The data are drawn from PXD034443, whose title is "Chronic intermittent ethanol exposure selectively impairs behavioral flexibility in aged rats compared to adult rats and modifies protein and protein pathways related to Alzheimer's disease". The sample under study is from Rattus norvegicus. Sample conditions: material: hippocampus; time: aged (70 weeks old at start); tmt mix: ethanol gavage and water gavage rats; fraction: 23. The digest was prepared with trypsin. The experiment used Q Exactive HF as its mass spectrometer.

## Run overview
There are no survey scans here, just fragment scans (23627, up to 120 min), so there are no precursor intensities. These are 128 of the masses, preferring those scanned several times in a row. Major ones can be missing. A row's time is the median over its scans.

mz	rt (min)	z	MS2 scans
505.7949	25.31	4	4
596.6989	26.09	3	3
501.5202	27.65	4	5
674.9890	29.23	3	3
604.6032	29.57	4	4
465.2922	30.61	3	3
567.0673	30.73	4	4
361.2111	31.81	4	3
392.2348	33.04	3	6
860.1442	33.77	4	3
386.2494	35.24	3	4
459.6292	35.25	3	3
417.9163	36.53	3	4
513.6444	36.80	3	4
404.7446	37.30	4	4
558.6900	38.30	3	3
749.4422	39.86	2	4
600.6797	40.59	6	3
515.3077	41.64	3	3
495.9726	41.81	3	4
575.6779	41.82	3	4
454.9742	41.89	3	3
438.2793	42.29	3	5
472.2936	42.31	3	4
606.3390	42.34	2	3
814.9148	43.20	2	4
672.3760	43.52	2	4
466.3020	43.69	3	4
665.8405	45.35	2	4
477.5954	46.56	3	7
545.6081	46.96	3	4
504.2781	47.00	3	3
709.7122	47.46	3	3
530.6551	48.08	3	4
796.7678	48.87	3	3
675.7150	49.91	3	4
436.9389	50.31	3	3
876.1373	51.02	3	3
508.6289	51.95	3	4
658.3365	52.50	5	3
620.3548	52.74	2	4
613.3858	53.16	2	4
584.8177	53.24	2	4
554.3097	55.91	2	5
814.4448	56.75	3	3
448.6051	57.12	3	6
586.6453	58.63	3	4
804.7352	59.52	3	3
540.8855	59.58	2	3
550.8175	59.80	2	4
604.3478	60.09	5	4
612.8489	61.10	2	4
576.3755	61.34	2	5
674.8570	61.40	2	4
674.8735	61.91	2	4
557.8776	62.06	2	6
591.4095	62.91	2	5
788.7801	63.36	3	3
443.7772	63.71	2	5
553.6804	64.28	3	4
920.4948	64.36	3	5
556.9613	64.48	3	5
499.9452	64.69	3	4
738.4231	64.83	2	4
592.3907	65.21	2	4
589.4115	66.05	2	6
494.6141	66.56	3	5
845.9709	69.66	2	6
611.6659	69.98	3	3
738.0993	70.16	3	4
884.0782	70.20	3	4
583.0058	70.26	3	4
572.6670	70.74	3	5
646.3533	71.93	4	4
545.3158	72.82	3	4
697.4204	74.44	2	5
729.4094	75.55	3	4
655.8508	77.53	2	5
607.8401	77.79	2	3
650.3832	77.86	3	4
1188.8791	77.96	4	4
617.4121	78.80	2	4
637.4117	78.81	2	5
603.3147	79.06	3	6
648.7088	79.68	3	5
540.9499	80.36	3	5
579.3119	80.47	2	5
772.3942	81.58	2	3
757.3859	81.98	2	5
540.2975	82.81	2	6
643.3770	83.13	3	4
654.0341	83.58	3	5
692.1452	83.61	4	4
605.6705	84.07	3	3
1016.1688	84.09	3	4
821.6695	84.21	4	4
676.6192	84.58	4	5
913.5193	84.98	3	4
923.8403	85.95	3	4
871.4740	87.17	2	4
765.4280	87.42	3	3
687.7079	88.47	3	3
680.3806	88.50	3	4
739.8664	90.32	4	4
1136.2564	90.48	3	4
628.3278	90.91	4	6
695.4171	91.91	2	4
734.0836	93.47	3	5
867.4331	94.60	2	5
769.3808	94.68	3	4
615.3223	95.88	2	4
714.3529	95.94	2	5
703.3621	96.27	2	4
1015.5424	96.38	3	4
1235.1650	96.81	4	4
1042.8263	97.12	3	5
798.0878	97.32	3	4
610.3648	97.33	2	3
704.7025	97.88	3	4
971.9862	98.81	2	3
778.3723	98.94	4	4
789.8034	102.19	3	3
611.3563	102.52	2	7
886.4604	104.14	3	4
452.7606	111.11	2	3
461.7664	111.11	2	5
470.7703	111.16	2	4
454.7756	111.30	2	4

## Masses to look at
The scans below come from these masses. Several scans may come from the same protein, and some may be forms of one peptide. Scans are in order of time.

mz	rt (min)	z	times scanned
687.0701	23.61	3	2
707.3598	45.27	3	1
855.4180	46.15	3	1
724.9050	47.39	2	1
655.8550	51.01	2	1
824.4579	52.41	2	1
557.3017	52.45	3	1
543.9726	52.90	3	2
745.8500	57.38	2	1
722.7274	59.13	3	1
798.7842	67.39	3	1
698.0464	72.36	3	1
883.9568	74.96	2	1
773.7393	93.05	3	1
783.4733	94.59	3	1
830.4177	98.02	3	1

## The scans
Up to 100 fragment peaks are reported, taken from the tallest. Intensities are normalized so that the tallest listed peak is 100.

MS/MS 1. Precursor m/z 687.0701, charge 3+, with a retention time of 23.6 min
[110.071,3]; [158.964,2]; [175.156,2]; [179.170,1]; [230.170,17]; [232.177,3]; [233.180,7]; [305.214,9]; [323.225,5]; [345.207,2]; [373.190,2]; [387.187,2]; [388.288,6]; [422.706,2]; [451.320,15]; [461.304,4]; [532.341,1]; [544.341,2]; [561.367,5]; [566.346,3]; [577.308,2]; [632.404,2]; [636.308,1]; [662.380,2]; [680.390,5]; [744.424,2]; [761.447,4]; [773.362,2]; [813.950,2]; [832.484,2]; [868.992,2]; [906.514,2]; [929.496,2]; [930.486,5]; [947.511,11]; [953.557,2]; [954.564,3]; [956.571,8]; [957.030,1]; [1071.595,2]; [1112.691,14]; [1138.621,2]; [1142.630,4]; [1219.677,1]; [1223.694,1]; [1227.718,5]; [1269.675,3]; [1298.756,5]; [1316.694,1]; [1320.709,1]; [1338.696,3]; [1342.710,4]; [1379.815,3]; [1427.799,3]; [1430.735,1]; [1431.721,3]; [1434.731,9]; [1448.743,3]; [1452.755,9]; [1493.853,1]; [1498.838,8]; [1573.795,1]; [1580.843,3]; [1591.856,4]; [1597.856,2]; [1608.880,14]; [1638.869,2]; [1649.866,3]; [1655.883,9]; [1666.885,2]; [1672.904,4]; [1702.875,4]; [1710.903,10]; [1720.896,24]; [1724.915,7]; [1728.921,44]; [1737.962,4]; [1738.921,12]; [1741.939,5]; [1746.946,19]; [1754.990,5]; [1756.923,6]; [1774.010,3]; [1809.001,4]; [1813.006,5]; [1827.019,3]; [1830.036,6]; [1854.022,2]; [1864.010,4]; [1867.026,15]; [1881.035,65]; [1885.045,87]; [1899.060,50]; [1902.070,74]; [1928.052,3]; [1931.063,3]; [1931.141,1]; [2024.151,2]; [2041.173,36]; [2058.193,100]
First choice: QK[TMTpro]AEADK[TMTpro]NDK[TMTpro]
Estimated probability: 0.90
Marked peaks: intact tag = 305.214, y1 = 451.320, b2-NH3 = 544.341, b2 = 561.367, y2 = 566.346, b3 = 632.404, y3-H2O = 662.380, y3 = 680.390, b4-NH3 = 744.424, b4 = 761.447, b5 = 832.484, b6-H2O = 929.496, b6-NH3 = 930.486, b6 = 947.511, y4 = 1112.691, y5 = 1227.718, y6 = 1298.756, b7 = 1379.815, y7 = 1427.799, b8 = 1493.853, y8 = 1498.838, b9-NH3 = 1591.856, b9 = 1608.880, y9 = 1931.141

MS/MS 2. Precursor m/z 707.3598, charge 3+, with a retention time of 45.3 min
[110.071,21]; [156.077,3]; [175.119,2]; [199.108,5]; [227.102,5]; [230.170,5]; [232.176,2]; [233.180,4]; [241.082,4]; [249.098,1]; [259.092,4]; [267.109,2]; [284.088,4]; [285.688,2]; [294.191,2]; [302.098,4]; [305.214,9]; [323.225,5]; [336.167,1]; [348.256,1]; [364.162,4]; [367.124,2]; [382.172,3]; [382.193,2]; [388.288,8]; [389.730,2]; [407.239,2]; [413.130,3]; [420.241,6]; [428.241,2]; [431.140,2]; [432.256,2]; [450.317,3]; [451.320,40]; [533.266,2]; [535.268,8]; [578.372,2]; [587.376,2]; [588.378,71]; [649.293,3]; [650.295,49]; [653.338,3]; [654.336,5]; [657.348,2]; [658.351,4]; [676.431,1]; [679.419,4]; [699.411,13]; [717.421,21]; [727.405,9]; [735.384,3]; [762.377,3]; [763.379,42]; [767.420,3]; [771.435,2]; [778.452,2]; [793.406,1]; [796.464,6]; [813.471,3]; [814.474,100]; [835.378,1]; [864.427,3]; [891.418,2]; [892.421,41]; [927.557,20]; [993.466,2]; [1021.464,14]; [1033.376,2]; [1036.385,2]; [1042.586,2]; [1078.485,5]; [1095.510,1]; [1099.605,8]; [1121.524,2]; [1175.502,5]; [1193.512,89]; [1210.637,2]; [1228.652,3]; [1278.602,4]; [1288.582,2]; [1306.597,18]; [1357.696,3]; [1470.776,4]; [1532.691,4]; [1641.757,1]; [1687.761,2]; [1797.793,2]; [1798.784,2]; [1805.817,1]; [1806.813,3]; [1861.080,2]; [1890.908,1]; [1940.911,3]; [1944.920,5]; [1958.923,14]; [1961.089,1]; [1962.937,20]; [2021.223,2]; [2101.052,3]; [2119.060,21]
First choice: [TMTpro]-DDDIEEGDLPEHK[TMTpro]
Estimated probability: 0.99
Marked peaks: Imm-H = 110.071, int. PE-CO = 199.108, int. PE = 227.102, int. EE-H2O = 241.082, int. EH-H2O = 249.098, int. EE = 259.092, int. EH = 267.109, int. EGD-H2O = 284.088, int. EGD = 302.098, intact tag = 305.214, int. PEH = 364.162, b1 = 420.241, int. EEGD = 431.140, y1 = 451.320, b2 = 535.268, y2 = 588.378, b3 = 650.295, y3-H2O = 699.411, y3 = 717.421, a4 = 735.384, b4 = 763.379, y11^2 = 793.406, y4-H2O = 796.464, y4 = 814.474, b12^2 = 835.378, a5 = 864.427, b5 = 892.421, y5 = 927.557, a6 = 993.466, b6 = 1021.464, y6 = 1042.586, b7 = 1078.485, y7 = 1099.605, b8-H2O = 1175.502, b8 = 1193.512, y8-H2O = 1210.637, y8 = 1228.652, a9 = 1278.602, b9-H2O = 1288.582, b9 = 1306.597, y9 = 1357.696, y10 = 1470.776, b11 = 1532.691

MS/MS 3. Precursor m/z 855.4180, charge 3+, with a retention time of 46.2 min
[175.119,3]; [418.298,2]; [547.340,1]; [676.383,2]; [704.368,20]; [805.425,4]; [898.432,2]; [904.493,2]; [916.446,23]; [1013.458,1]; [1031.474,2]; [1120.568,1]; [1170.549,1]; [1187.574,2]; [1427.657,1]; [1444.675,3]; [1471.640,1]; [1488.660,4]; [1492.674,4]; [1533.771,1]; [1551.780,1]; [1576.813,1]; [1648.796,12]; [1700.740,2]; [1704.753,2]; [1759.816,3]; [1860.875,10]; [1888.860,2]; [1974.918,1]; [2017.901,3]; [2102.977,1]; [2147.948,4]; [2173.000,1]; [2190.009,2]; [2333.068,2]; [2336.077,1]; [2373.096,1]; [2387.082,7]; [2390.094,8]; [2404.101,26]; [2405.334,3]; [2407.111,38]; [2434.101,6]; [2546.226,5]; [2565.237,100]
First choice: [TMTpro]-IEEEVSEQERDPDGGAGSLSR
Estimated probability: 0.99
Marked peaks: y1 = 175.119, b1 = 418.298, b2 = 547.340, b3 = 676.383, y8 = 704.368, b4 = 805.425, y10-H2O = 898.432, b5 = 904.493, y10 = 916.446, y11-H2O = 1013.458, y11 = 1031.474, b7 = 1120.568, y12-NH3 = 1170.549, y12 = 1187.574, y14-NH3 = 1427.657, y14 = 1444.675, b10 = 1533.771, b11 = 1648.796, y17 = 1759.816, b13 = 1860.875, y18 = 1888.860, b15 = 1974.918, y19 = 2017.901, b17 = 2102.977, b18-NH3 = 2173.000, b18 = 2190.009, b20-NH3 = 2373.096

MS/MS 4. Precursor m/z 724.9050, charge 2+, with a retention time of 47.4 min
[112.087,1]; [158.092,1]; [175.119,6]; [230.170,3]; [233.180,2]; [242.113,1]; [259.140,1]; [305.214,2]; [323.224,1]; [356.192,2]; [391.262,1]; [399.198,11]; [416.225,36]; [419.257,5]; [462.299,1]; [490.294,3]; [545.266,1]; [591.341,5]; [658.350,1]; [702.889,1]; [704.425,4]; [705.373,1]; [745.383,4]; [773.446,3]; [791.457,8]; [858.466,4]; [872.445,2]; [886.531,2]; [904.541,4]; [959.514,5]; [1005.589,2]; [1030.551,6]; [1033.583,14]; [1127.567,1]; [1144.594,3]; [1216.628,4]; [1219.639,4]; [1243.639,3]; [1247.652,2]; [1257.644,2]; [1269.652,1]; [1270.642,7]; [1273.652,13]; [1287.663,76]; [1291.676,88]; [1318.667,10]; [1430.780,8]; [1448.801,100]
First choice: [TMTpro]-NATLSLEPGSR
Estimated probability: 0.99
Marked peaks: Imm-R-NH3 = 112.087, y1-NH3 = 158.092, y1 = 175.119, int. PGS = 242.113, intact tag = 305.214, a1 = 391.262, y4-NH3 = 399.198, y4 = 416.225, b1 = 419.257, a2 = 462.299, b2 = 490.294, y5 = 545.266, b3 = 591.341, y6 = 658.350, b4 = 704.425, y7 = 745.383, b5-H2O = 773.446, b5 = 791.457, y8 = 858.466, b6-H2O = 886.531, b6 = 904.541, y9 = 959.514, a7 = 1005.589, y10 = 1030.551, b7 = 1033.583, prec = 1448.801

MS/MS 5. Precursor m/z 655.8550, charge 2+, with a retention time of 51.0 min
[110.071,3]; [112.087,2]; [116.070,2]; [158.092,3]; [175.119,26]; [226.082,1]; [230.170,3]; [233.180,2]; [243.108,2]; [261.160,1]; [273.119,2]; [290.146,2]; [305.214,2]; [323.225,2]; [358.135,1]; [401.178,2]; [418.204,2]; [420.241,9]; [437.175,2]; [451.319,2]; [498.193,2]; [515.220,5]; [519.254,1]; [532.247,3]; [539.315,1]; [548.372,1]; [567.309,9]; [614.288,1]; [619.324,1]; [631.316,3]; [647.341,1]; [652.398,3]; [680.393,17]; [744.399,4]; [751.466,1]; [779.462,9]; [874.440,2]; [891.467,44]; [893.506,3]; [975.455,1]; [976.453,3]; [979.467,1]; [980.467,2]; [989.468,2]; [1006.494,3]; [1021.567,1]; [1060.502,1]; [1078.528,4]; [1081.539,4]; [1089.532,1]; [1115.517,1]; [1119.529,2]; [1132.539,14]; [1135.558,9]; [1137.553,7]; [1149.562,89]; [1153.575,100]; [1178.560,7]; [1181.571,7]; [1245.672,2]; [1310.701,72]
First choice: [TMTpro]-DFLVNQDR
Estimated probability: 0.99
Marked peaks: Imm-R-NH3 = 112.087, y1-NH3 = 158.092, y1 = 175.119, y2-NH3 = 273.119, y2 = 290.146, intact tag = 305.214, int. NQD = 358.135, y3-NH3 = 401.178, y3 = 418.204, b1 = 420.241, y4-NH3 = 515.220, y4 = 532.247, a2 = 539.315, b2 = 567.309, y5-NH3 = 614.288, y5 = 631.316, prec-NH3^2 = 647.341, a3 = 652.398, b3 = 680.393, y6 = 744.399, a4 = 751.466, b4 = 779.462, y7-NH3 = 874.440, y7 = 891.467, b5 = 893.506, b6 = 1021.567, prec = 1310.701

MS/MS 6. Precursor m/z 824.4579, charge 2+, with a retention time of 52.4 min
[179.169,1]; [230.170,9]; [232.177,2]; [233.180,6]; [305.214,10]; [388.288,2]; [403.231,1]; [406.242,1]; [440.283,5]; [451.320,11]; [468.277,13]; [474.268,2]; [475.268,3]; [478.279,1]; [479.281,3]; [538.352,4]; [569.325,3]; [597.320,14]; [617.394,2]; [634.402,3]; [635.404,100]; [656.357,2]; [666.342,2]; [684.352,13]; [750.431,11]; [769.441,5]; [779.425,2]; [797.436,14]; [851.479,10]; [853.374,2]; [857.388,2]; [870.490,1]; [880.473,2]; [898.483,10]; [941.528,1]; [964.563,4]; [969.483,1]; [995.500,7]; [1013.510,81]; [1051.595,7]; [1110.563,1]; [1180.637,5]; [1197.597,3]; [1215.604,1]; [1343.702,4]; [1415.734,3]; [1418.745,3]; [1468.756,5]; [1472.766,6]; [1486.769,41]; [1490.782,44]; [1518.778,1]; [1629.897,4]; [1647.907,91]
First choice: [TMTpro]-YESLTDPSK[TMTpro]
Estimated probability: 0.99
Marked peaks: intact tag = 305.214, a1 = 440.283, y1 = 451.320, b1 = 468.277, y6-NH3^2 = 474.268, y2 = 538.352, a2 = 569.325, b2 = 597.320, y3-H2O = 617.394, y3 = 635.404, a3 = 656.357, b3-H2O = 666.342, b3 = 684.352, y4 = 750.431, a4 = 769.441, b4-H2O = 779.425, b4 = 797.436, y5 = 851.479, a5 = 870.490, b5-H2O = 880.473, b5 = 898.483, y6 = 964.563, b6-H2O = 995.500, b6 = 1013.510, y7 = 1051.595, b7 = 1110.563, y8 = 1180.637, b8 = 1197.597, prec = 1647.907

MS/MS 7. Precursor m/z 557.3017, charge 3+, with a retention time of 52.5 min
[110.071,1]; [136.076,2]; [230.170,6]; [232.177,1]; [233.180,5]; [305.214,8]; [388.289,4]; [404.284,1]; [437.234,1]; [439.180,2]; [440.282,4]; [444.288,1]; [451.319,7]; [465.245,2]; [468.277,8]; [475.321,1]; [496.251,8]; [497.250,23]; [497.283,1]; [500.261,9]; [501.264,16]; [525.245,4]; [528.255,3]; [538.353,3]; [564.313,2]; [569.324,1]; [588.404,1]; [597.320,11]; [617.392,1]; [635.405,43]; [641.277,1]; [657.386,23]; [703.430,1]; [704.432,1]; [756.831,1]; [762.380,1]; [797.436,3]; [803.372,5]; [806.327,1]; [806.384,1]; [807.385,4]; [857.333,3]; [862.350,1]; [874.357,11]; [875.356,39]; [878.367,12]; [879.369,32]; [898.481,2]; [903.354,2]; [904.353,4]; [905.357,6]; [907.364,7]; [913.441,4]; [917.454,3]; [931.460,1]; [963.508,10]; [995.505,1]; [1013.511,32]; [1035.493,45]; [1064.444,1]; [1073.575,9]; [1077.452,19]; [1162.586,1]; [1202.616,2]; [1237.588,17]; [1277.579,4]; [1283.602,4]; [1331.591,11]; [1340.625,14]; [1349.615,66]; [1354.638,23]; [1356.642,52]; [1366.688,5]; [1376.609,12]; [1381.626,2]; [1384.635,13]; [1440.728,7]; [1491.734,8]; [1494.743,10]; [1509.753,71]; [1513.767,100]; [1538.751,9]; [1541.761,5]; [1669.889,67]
First choice: [TMTpro]-YESLTDPSK[TMTpro], carrying a sodium ion in place of a proton (+21.982 Da) at an undetermined site
Estimated probability: 0.40
Runners-up: something unlisted (0.60)
Marked peaks: Imm-Y = 136.076, intact tag = 305.214, y5^2 = 437.234, a1 = 440.282, y1 = 451.319, b1 = 468.277, y2 = 538.353, a2 = 569.324, b2 = 597.320, y3-H2O = 617.392, y3 = 635.405, b4 = 797.436, b5 = 898.481, b6 = 1035.493, y7 = 1073.575, y8 = 1202.616, prec = 1669.889

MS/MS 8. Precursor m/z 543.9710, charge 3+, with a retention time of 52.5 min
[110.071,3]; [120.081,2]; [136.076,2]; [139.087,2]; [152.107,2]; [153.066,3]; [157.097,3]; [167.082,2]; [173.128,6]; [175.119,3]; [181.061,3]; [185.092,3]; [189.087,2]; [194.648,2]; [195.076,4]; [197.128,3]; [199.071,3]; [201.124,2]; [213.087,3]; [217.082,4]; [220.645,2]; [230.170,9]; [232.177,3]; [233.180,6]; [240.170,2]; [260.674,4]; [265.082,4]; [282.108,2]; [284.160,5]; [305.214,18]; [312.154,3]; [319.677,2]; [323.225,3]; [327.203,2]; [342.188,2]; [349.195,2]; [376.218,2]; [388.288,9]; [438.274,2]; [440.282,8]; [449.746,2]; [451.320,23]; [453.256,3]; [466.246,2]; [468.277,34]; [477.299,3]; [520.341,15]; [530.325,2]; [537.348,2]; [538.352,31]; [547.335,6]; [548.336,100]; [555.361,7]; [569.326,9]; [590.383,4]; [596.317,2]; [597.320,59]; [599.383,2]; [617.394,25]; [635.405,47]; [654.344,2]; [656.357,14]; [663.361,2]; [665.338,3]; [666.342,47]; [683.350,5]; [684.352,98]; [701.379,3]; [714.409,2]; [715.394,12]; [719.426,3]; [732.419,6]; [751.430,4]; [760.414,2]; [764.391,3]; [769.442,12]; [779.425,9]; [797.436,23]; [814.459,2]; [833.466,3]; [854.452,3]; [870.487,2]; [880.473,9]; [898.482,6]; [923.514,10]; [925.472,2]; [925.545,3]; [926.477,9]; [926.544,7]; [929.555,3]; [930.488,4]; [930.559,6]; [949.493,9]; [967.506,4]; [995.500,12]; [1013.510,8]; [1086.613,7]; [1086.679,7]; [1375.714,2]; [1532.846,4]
Relative to scan 6, this peptide measures about 18.01 Da lighter. Recurring here: scan 6's b1, b2, b3, b4, b5, b6 and y1. Shifted by that mass: scan 6's y2 to 520.341, y3 to 617.394, y4 to 732.419, y5 to 833.466.
First choice: [TMTpro]-YESLTDPS[Dehydrated]K[TMTpro]
Estimated probability: 0.60
Runners-up: [TMTpro]-YESLTD[Dehydrated]PSK[TMTpro] (0.30)
Marked peaks (first sequence): Imm-Y = 136.076, int. PS[Dehydrated]-CO = 139.087, int. PS[Dehydrated] = 167.082, int. SL-CO = 173.128, int. DP-CO = 185.092, int. ES-CO = 189.087, int. ES-H2O = 199.071, int. SL = 201.124, int. DP = 213.087, int. ES = 217.082, y2^2 = 260.674, int. DPS[Dehydrated] = 282.108, intact tag = 305.214, a1 = 440.282, y1 = 451.320, b1 = 468.277, y2 = 520.341, a2 = 569.326, b2 = 597.320, y3-H2O = 599.383, y3 = 617.394, a3 = 656.357, b3-H2O = 666.342, b3 = 684.352, y4-H2O = 714.409, y4-NH3 = 715.394, y4 = 732.419, a4 = 769.442, b4-H2O = 779.425, b4 = 797.436, y5 = 833.466, a5 = 870.487, b5-H2O = 880.473, b5 = 898.482, b6-H2O = 995.500, b6 = 1013.510

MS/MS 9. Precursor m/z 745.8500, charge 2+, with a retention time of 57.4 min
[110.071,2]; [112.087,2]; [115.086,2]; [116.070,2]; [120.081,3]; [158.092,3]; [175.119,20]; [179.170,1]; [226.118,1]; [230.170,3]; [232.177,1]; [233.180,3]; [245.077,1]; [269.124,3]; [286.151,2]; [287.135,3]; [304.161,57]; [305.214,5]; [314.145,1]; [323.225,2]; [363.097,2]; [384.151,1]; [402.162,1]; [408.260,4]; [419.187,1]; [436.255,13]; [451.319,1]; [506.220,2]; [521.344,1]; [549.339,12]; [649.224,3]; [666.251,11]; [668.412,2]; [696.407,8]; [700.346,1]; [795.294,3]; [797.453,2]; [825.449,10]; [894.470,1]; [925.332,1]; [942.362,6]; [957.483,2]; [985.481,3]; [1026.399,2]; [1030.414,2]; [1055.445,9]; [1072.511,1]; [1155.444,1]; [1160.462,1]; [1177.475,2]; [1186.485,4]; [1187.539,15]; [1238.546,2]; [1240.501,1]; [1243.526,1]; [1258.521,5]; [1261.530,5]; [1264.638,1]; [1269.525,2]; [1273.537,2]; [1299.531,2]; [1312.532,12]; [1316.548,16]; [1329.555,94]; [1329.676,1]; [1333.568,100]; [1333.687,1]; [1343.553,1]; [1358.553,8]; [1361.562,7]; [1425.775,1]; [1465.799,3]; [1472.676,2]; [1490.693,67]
First choice: [TMTpro]-MLFEC[Carbamidomethyl]SDER
Estimated probability: 0.99
Marked peaks: Imm-R-NH3 = 112.087, Imm-F = 120.081, y1-NH3 = 158.092, y1 = 175.119, y2-H2O = 286.151, y2-NH3 = 287.135, y2 = 304.161, intact tag = 305.214, int. C[Carbamidomethyl]SD = 363.097, y3-NH3 = 402.162, a1 = 408.260, y3 = 419.187, b1 = 436.255, y4 = 506.220, a2 = 521.344, b2 = 549.339, y5-NH3 = 649.224, y5 = 666.251, a3 = 668.412, b3 = 696.407, y6 = 795.294, a4 = 797.453, b4 = 825.449, y7-NH3 = 925.332, y7 = 942.362, a5 = 957.483, b5 = 985.481, y8 = 1055.445, b6 = 1072.511, b7 = 1187.539, prec = 1490.693

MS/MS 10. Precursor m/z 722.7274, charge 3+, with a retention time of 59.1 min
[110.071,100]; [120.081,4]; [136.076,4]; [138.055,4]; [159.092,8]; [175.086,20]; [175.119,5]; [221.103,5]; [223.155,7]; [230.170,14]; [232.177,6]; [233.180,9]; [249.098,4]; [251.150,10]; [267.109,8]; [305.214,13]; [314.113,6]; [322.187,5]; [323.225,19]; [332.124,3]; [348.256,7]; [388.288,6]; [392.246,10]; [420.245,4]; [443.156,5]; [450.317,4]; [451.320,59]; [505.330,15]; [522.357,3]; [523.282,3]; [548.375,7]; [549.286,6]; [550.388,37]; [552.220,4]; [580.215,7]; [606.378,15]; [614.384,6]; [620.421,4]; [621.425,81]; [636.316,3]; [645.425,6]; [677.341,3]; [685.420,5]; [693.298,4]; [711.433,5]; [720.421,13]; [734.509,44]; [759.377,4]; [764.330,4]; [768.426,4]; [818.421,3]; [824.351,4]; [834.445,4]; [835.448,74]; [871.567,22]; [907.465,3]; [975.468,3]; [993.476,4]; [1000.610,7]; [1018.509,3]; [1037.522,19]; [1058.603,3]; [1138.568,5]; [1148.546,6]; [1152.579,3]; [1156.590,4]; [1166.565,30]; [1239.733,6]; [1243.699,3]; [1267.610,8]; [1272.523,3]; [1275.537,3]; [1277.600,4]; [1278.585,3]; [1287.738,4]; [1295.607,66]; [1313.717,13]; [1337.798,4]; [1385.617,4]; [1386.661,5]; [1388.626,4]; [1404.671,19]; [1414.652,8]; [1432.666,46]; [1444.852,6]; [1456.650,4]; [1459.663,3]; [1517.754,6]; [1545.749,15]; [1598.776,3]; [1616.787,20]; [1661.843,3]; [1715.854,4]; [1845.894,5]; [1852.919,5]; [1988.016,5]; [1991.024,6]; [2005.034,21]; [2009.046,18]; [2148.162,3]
First choice: [TMTpro]-SLTNDW[Oxidation]EEHLAVK[TMTpro]
Estimated probability: 0.90
Marked peaks: Imm-H = 110.071, Imm-W = 159.092, int. HL-CO = 223.155, int. EH-H2O = 249.098, int. HL = 251.150, int. EH = 267.109, intact tag = 305.214, int. W[Oxidation]E-H2O = 314.113, int. HLA = 322.187, int. W[Oxidation]E = 332.124, b1 = 392.246, y1 = 451.320, b2 = 505.330, y2 = 550.388, b3 = 606.378, y3 = 621.425, b4 = 720.421, y4 = 734.509, b5-NH3 = 818.421, b5 = 835.448, y5 = 871.567, y6 = 1000.610, b6 = 1037.522, a7 = 1138.568, b7-H2O = 1148.546, b7 = 1166.565, a8 = 1267.610, b8-H2O = 1277.600, b8-NH3 = 1278.585, b8 = 1295.607, y8-H2O = 1313.717, a9 = 1404.671, b9-H2O = 1414.652, b9 = 1432.666, a10 = 1517.754, b10 = 1545.749, b11-H2O = 1598.776, b11 = 1616.787, y11 = 1661.843, b12 = 1715.854

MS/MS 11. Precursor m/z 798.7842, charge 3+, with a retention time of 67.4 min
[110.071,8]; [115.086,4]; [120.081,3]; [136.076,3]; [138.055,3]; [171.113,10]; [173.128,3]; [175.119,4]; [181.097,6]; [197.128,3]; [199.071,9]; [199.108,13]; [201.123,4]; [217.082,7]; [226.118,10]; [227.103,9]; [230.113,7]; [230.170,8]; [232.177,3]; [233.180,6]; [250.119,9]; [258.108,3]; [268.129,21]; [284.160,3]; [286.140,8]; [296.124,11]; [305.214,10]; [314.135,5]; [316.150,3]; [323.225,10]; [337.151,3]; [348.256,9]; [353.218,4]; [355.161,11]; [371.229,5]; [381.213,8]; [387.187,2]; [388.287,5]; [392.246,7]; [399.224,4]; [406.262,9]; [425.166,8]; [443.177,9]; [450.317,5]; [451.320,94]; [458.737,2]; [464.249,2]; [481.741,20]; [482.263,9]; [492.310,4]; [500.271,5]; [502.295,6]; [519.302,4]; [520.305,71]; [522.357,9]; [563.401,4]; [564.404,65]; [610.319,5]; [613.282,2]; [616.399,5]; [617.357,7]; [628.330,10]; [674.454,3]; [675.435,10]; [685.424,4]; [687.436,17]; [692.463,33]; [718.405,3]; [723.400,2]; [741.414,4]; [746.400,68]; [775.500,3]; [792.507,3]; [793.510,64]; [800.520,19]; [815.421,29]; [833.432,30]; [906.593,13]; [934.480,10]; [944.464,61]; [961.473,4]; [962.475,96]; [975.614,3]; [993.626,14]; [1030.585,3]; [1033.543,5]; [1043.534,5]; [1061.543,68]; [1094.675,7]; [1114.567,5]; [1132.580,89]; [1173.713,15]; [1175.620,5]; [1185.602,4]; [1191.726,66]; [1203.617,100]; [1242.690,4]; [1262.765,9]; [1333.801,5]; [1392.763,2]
First choice: [TMTpro]-SQPESEVAAPTSLTQIK[TMTpro]
Estimated probability: 0.99
Marked peaks: int. VA = 171.113, int. SL-CO = 173.128, int. PT-H2O = 181.097, int. ES-H2O = 199.071, int. PT = 199.108, int. SL = 201.123, int. ES = 217.082, int. QP = 226.118, int. PE = 227.103, int. TQ = 230.113, int. PTS-H2O = 268.129, int. PTS = 286.140, int. PES-H2O = 296.124, intact tag = 305.214, int. PES = 314.135, int. SEV = 316.150, int. QPE-H2O = 337.151, int. QPE = 355.161, int. SEVA = 387.187, b1 = 392.246, int. PTSL = 399.224, int. PESE = 443.177, y1 = 451.320, a2 = 492.310, int. PTSLT = 500.271, b2-H2O = 502.295, b2 = 520.305, y2 = 564.404, int. PESEVA = 613.282, b3 = 617.357, int. PTSLTQ = 628.330, y3-H2O = 674.454, y3-NH3 = 675.435, y3 = 692.463, a4 = 718.405, b4 = 746.400, y4-H2O = 775.500, y4 = 793.510, b5-H2O = 815.421, b5 = 833.432, y5 = 906.593, a6 = 934.480, b6-H2O = 944.464, b6 = 962.475, y6-H2O = 975.614, y6 = 993.626, a7 = 1033.543, b7-H2O = 1043.534, b7 = 1061.543, y7 = 1094.675, b8-H2O = 1114.567, b8 = 1132.580, y8-H2O = 1173.713, a9 = 1175.620, b9-H2O = 1185.602, y8 = 1191.726, b9 = 1203.617, y9 = 1262.765, y10 = 1333.801

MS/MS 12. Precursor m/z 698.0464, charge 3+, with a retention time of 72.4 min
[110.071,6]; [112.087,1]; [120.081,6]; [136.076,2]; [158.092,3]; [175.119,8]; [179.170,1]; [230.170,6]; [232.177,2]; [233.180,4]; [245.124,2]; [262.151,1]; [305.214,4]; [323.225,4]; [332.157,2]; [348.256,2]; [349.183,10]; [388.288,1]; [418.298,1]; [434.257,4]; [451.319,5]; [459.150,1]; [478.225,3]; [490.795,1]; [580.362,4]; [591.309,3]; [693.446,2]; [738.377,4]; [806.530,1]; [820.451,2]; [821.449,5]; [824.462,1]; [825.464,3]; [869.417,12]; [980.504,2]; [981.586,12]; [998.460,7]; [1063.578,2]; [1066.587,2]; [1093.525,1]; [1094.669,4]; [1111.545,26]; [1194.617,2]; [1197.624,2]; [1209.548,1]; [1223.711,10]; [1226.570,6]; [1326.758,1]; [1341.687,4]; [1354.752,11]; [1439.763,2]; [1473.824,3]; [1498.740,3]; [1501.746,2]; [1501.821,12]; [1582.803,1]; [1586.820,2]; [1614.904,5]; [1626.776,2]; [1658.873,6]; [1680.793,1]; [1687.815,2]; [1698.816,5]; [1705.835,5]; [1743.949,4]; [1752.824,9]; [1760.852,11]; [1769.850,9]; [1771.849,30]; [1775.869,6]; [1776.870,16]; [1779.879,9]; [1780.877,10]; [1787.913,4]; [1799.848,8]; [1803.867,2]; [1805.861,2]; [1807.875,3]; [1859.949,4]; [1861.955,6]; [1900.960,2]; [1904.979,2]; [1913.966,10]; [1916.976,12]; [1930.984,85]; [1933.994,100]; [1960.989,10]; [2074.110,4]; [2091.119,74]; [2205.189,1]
First choice: [TMTpro]-EK[TMTpro]DIEMFLESSR
Estimated probability: 0.99
Marked peaks: Imm-R-NH3 = 112.087, Imm-F = 120.081, y1-NH3 = 158.092, y1 = 175.119, y2-NH3 = 245.124, y2 = 262.151, intact tag = 305.214, y3-NH3 = 332.157, y3 = 349.183, b1 = 434.257, y4 = 478.225, y5 = 591.309, y6 = 738.377, y7 = 869.417, b3 = 981.586, y8 = 998.460, y9-H2O = 1093.525, b4 = 1094.669, y9 = 1111.545, y10-NH3 = 1209.548, b5 = 1223.711, y10 = 1226.570, a6 = 1326.758, b6 = 1354.752, a7 = 1473.824, b7 = 1501.821, b8 = 1614.904, y11 = 1658.873, b9 = 1743.949

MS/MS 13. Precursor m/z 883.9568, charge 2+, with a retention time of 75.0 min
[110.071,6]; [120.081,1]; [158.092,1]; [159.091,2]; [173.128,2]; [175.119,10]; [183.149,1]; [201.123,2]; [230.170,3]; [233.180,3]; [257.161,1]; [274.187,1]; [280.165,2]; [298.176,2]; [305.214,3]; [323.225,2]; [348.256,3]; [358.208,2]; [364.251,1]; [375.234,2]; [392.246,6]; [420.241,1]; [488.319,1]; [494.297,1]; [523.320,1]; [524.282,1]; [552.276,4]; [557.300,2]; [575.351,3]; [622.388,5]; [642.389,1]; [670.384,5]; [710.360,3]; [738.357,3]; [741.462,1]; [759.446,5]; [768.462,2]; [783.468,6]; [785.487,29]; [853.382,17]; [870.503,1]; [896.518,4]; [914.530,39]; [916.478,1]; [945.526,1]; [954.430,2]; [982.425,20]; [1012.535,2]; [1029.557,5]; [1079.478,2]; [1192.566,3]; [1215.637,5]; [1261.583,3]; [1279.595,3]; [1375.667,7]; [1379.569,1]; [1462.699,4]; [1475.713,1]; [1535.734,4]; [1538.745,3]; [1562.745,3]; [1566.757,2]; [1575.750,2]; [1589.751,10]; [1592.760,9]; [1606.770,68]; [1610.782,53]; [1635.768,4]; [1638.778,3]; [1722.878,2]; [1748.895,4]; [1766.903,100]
First choice: [TMTpro]-SC[Carbamidomethyl]WDEPLSITVR
Estimated probability: 0.99
Marked peaks: y1-NH3 = 158.092, Imm-W = 159.091, y1 = 175.119, y2-NH3 = 257.161, y2 = 274.187, int. PLS-H2O = 280.165, int. PLS = 298.176, intact tag = 305.214, y3-NH3 = 358.208, a1 = 364.251, y3 = 375.234, b1 = 392.246, y4 = 488.319, a2 = 524.282, b2 = 552.276, y5 = 575.351, a3 = 710.360, b3 = 738.357, y7-NH3 = 768.462, y7 = 785.487, b4 = 853.382, y8-H2O = 896.518, y8 = 914.530, a5 = 954.430, b5 = 982.425, y9-NH3 = 1012.535, y9 = 1029.557, b6 = 1079.478, b7 = 1192.566, y10 = 1215.637, b8-H2O = 1261.583, b8 = 1279.595, y11 = 1375.667, b10-H2O = 1475.713, prec = 1766.903

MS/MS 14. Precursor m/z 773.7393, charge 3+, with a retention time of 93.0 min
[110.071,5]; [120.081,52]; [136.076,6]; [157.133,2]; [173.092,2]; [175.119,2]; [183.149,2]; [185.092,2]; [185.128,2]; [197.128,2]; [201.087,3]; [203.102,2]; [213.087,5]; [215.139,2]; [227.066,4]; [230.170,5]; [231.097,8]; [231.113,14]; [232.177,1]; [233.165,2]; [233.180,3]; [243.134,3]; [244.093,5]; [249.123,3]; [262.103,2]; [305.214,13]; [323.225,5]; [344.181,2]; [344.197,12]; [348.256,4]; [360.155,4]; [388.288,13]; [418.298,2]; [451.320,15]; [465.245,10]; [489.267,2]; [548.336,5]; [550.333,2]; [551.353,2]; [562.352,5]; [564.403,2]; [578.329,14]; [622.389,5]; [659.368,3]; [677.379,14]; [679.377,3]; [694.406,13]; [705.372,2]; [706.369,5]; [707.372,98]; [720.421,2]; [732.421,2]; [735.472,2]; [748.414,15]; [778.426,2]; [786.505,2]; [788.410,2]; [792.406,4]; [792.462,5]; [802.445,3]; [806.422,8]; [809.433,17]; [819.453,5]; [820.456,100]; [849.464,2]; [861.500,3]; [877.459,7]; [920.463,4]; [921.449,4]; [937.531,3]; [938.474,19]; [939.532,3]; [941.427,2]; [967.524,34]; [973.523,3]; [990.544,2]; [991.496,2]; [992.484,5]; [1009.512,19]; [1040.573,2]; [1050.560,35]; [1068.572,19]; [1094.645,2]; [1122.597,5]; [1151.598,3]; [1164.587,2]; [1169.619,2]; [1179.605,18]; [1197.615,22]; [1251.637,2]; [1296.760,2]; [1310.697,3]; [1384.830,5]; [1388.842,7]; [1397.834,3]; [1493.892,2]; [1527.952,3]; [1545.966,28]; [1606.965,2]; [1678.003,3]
First choice: [TMTpro]-C[Carbamidomethyl]LELFTELAEDK[TMTpro]EN
Estimated probability: 0.99
Marked peaks: Imm-F = 120.081, int. LA-CO = 157.133, int. AE-CO = 173.092, int. LA = 185.128, int. AE = 201.087, int. TE-CO = 203.102, int. TE-H2O = 213.087, int. LE-CO = 215.139, int. TE = 231.097, int. FT-H2O = 231.113, int. LE = 243.134, y2-H2O = 244.093, int. FT = 249.123, y2 = 262.103, intact tag = 305.214, int. TEL = 344.181, b1 = 465.245, int. DK[TMTpro] = 548.336, a2 = 550.333, int. K[TMTpro]E = 562.352, b2 = 578.329, y3-NH3 = 677.379, a3 = 679.377, y3 = 694.406, b3 = 707.372, int. AEDK[TMTpro] = 748.414, y4-NH3 = 792.406, a4 = 792.462, b4-H2O = 802.445, int. EDK[TMTpro]E = 806.422, y4 = 809.433, b4 = 820.456, y5-H2O = 920.463, y5-NH3 = 921.449, y5 = 938.474, a5 = 939.532, b5 = 967.524, y6-H2O = 991.496, y6-NH3 = 992.484, y6 = 1009.512, a6 = 1040.573, b6-H2O = 1050.560, b6 = 1068.572, y7 = 1122.597, a7 = 1169.619, b7-H2O = 1179.605, b7 = 1197.615, y8 = 1251.637, b8 = 1310.697

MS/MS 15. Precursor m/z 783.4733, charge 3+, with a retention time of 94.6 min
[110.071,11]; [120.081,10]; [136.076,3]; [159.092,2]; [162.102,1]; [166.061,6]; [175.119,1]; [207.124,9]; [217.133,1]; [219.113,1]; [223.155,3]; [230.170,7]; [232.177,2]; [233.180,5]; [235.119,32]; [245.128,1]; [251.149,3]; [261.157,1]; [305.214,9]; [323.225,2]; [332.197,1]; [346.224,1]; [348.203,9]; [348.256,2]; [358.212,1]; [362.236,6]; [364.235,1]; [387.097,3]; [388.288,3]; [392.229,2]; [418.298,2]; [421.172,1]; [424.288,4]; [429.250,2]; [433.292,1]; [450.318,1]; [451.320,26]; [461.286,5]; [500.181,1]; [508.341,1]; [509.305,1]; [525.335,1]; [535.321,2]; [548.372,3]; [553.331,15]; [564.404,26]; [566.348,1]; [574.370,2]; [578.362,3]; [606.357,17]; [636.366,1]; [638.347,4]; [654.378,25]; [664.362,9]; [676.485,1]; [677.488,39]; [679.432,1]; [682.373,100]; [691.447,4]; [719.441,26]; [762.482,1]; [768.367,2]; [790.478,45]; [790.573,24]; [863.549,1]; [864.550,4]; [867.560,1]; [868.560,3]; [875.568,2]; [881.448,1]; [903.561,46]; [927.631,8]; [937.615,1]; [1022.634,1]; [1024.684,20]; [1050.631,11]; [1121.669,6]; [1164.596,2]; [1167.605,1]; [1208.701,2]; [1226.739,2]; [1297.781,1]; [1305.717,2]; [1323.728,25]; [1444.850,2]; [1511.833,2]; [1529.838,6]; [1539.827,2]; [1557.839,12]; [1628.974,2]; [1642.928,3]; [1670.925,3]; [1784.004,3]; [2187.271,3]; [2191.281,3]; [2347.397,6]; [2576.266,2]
First choice: [TMTpro]-GPFIAIFASDPHIIIK[TMTpro] at M+1
Estimated probability: 0.99
Marked peaks: Imm-H = 110.071, Imm-F = 120.081, int. PH-CO = 207.124, int. PF-CO = 217.133, int. FA = 219.113, int. HI-CO = 223.155, int. PH = 235.119, int. PF = 245.128, int. HI = 251.149, intact tag = 305.214, int. FIA = 332.197, int. PHI = 348.203, int. PFI = 358.212, b1 = 362.236, int. HII = 364.235, int. FASD = 421.172, int. PFIA = 429.250, y1 = 451.320, int. PHII = 461.286, y2 = 564.404, int. PHIII = 574.370, a3 = 578.362, b3 = 606.357, y3 = 677.488, a4 = 691.447, b4 = 719.441, a5 = 762.482, b5 = 790.478, y4 = 790.573, a6 = 875.568, b6 = 903.561, y5 = 927.631, a7 = 1022.634, y6 = 1024.684, b7 = 1050.631, b8 = 1121.669, b9 = 1208.701, y8 = 1226.739, y9 = 1297.781, b10-H2O = 1305.717, b10 = 1323.728, y10 = 1444.850, a12 = 1529.838, b12-H2O = 1539.827, b12 = 1557.839, y12 = 1628.974, a13 = 1642.928, b13 = 1670.925, b14 = 1784.004, prec = 2347.397

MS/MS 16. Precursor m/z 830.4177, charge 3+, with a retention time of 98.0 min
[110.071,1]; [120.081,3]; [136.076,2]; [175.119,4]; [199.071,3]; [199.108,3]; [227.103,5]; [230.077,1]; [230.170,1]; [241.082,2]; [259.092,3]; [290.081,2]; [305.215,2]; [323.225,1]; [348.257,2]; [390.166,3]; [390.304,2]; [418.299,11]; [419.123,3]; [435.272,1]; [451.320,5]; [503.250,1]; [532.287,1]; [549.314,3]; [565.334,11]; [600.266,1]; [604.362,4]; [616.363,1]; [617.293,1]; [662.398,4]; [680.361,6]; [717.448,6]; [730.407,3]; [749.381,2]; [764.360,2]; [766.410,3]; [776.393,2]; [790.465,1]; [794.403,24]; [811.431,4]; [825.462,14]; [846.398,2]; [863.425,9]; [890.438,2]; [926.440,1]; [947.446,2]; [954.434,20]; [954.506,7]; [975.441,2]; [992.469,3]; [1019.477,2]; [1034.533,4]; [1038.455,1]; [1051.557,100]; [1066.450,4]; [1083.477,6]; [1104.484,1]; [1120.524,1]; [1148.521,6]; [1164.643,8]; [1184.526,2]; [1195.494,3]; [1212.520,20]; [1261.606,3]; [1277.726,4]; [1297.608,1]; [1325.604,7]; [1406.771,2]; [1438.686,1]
First choice: [TMTpro]-IM[Oxidation]DNC[Carbamidomethyl]EELIPEYLNFIR
Estimated probability: 0.99
Marked peaks: Imm-F = 120.081, Imm-Y = 136.076, y1 = 175.119, int. PE-CO = 199.108, int. PE = 227.103, int. DN = 230.077, int. EE-H2O = 241.082, int. EE = 259.092, int. C[Carbamidomethyl]E = 290.081, intact tag = 305.215, int. PEY = 390.166, a1 = 390.304, b1 = 418.299, int. C[Carbamidomethyl]EE = 419.123, y3 = 435.272, int. IPEY = 503.250, y4-NH3 = 532.287, y4 = 549.314, b2 = 565.334, b3-CH4SO = 616.363, int. PEYLN = 617.293, y5 = 662.398, b3 = 680.361, b4-CH4SO = 730.407, int. PEYLNF = 764.360, a4 = 766.410, b4-H2O = 776.393, b4 = 794.403, y6 = 825.462, b5-CH4SO = 890.438, a5 = 926.440, b5 = 954.434, y7 = 954.506, b6-CH4SO = 1019.477, y8-NH3 = 1034.533, y8 = 1051.557, b6-NH3 = 1066.450, b6 = 1083.477, b7-CH4SO = 1148.521, y9 = 1164.643, a7 = 1184.526, b7-NH3 = 1195.494, b7 = 1212.520, b8-CH4SO = 1261.606, y10 = 1277.726, a8 = 1297.608, b8 = 1325.604, y11 = 1406.771, b9 = 1438.686

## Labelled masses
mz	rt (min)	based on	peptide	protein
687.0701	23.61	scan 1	QK[TMTpro]AEADK[TMTpro]NDK[TMTpro]	Hsp90aa1 (or a close relative)
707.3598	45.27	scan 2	[TMTpro]-DDDIEEGDLPEHK[TMTpro]	Mesd
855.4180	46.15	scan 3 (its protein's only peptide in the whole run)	[TMTpro]-IEEEVSEQERDPDGGAGSLSR	Kank4 (rests on one peptide)
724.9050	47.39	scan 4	[TMTpro]-NATLSLEPGSR	Acot2
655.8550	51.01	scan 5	[TMTpro]-DFLVNQDR	Mesd
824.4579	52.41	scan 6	[TMTpro]-YESLTDPSK[TMTpro]	Hsp90aa1 (or a close relative)
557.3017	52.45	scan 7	[TMTpro]-YESLTDPSK[TMTpro] with a sodium ion in place of a proton (+21.982 Da); the site is not settled (only a guess)	Hsp90aa1 (or a close relative), if the peptide is right
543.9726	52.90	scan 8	[TMTpro]-YESLTDPS[Dehydrated]K[TMTpro] (site uncertain)	Hsp90aa1 (or a close relative)
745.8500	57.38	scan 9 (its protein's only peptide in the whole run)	[TMTpro]-MLFEC[Carbamidomethyl]SDER	Kifap3 (rests on one peptide)
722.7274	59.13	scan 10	[TMTpro]-SLTNDW[Oxidation]EEHLAVK[TMTpro]	Hsp90aa1
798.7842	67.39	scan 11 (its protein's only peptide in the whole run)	[TMTpro]-SQPESEVAAPTSLTQIK[TMTpro]	Akap6 (rests on one peptide)
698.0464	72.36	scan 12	[TMTpro]-EK[TMTpro]DIEMFLESSR	Strip1
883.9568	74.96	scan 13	[TMTpro]-SC[Carbamidomethyl]WDEPLSITVR	Acot2 (or a close relative)
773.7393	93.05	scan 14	[TMTpro]-C[Carbamidomethyl]LELFTELAEDK[TMTpro]EN	Hsp90aa1
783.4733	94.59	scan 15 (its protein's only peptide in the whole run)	[TMTpro]-GPFIAIFASDPHIIIK[TMTpro] at M+1	Kidins220 (rests on one peptide)
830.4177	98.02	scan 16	[TMTpro]-IM[Oxidation]DNC[Carbamidomethyl]EELIPEYLNFIR	Hsp90aa1

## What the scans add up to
- Scans 1, 6, 8, 10, 14 and 16: 5 peptides of Heat shock protein HSP 90-alpha (Hsp90aa1, P82995). These scans cover residues 61-69, 316-328, 371-387, 421-434 and 649-658 of its 733 residues. 2 of the peptides could also come from a close relative. Scan 7 may belong here too.
- Scans 2 and 5: 2 peptides of LRP chaperone MESD (Mesd, Q5U2R7). These scans cover residues 64-76 and 163-170 of its 224 residues.
- Scans 4 and 13: 2 peptides of Acyl-coenzyme A thioesterase 2, mitochondrial (Acot2, O55171). These scans cover residues 43-65 of its 453 residues. 1 of the peptides could also come from a close relative.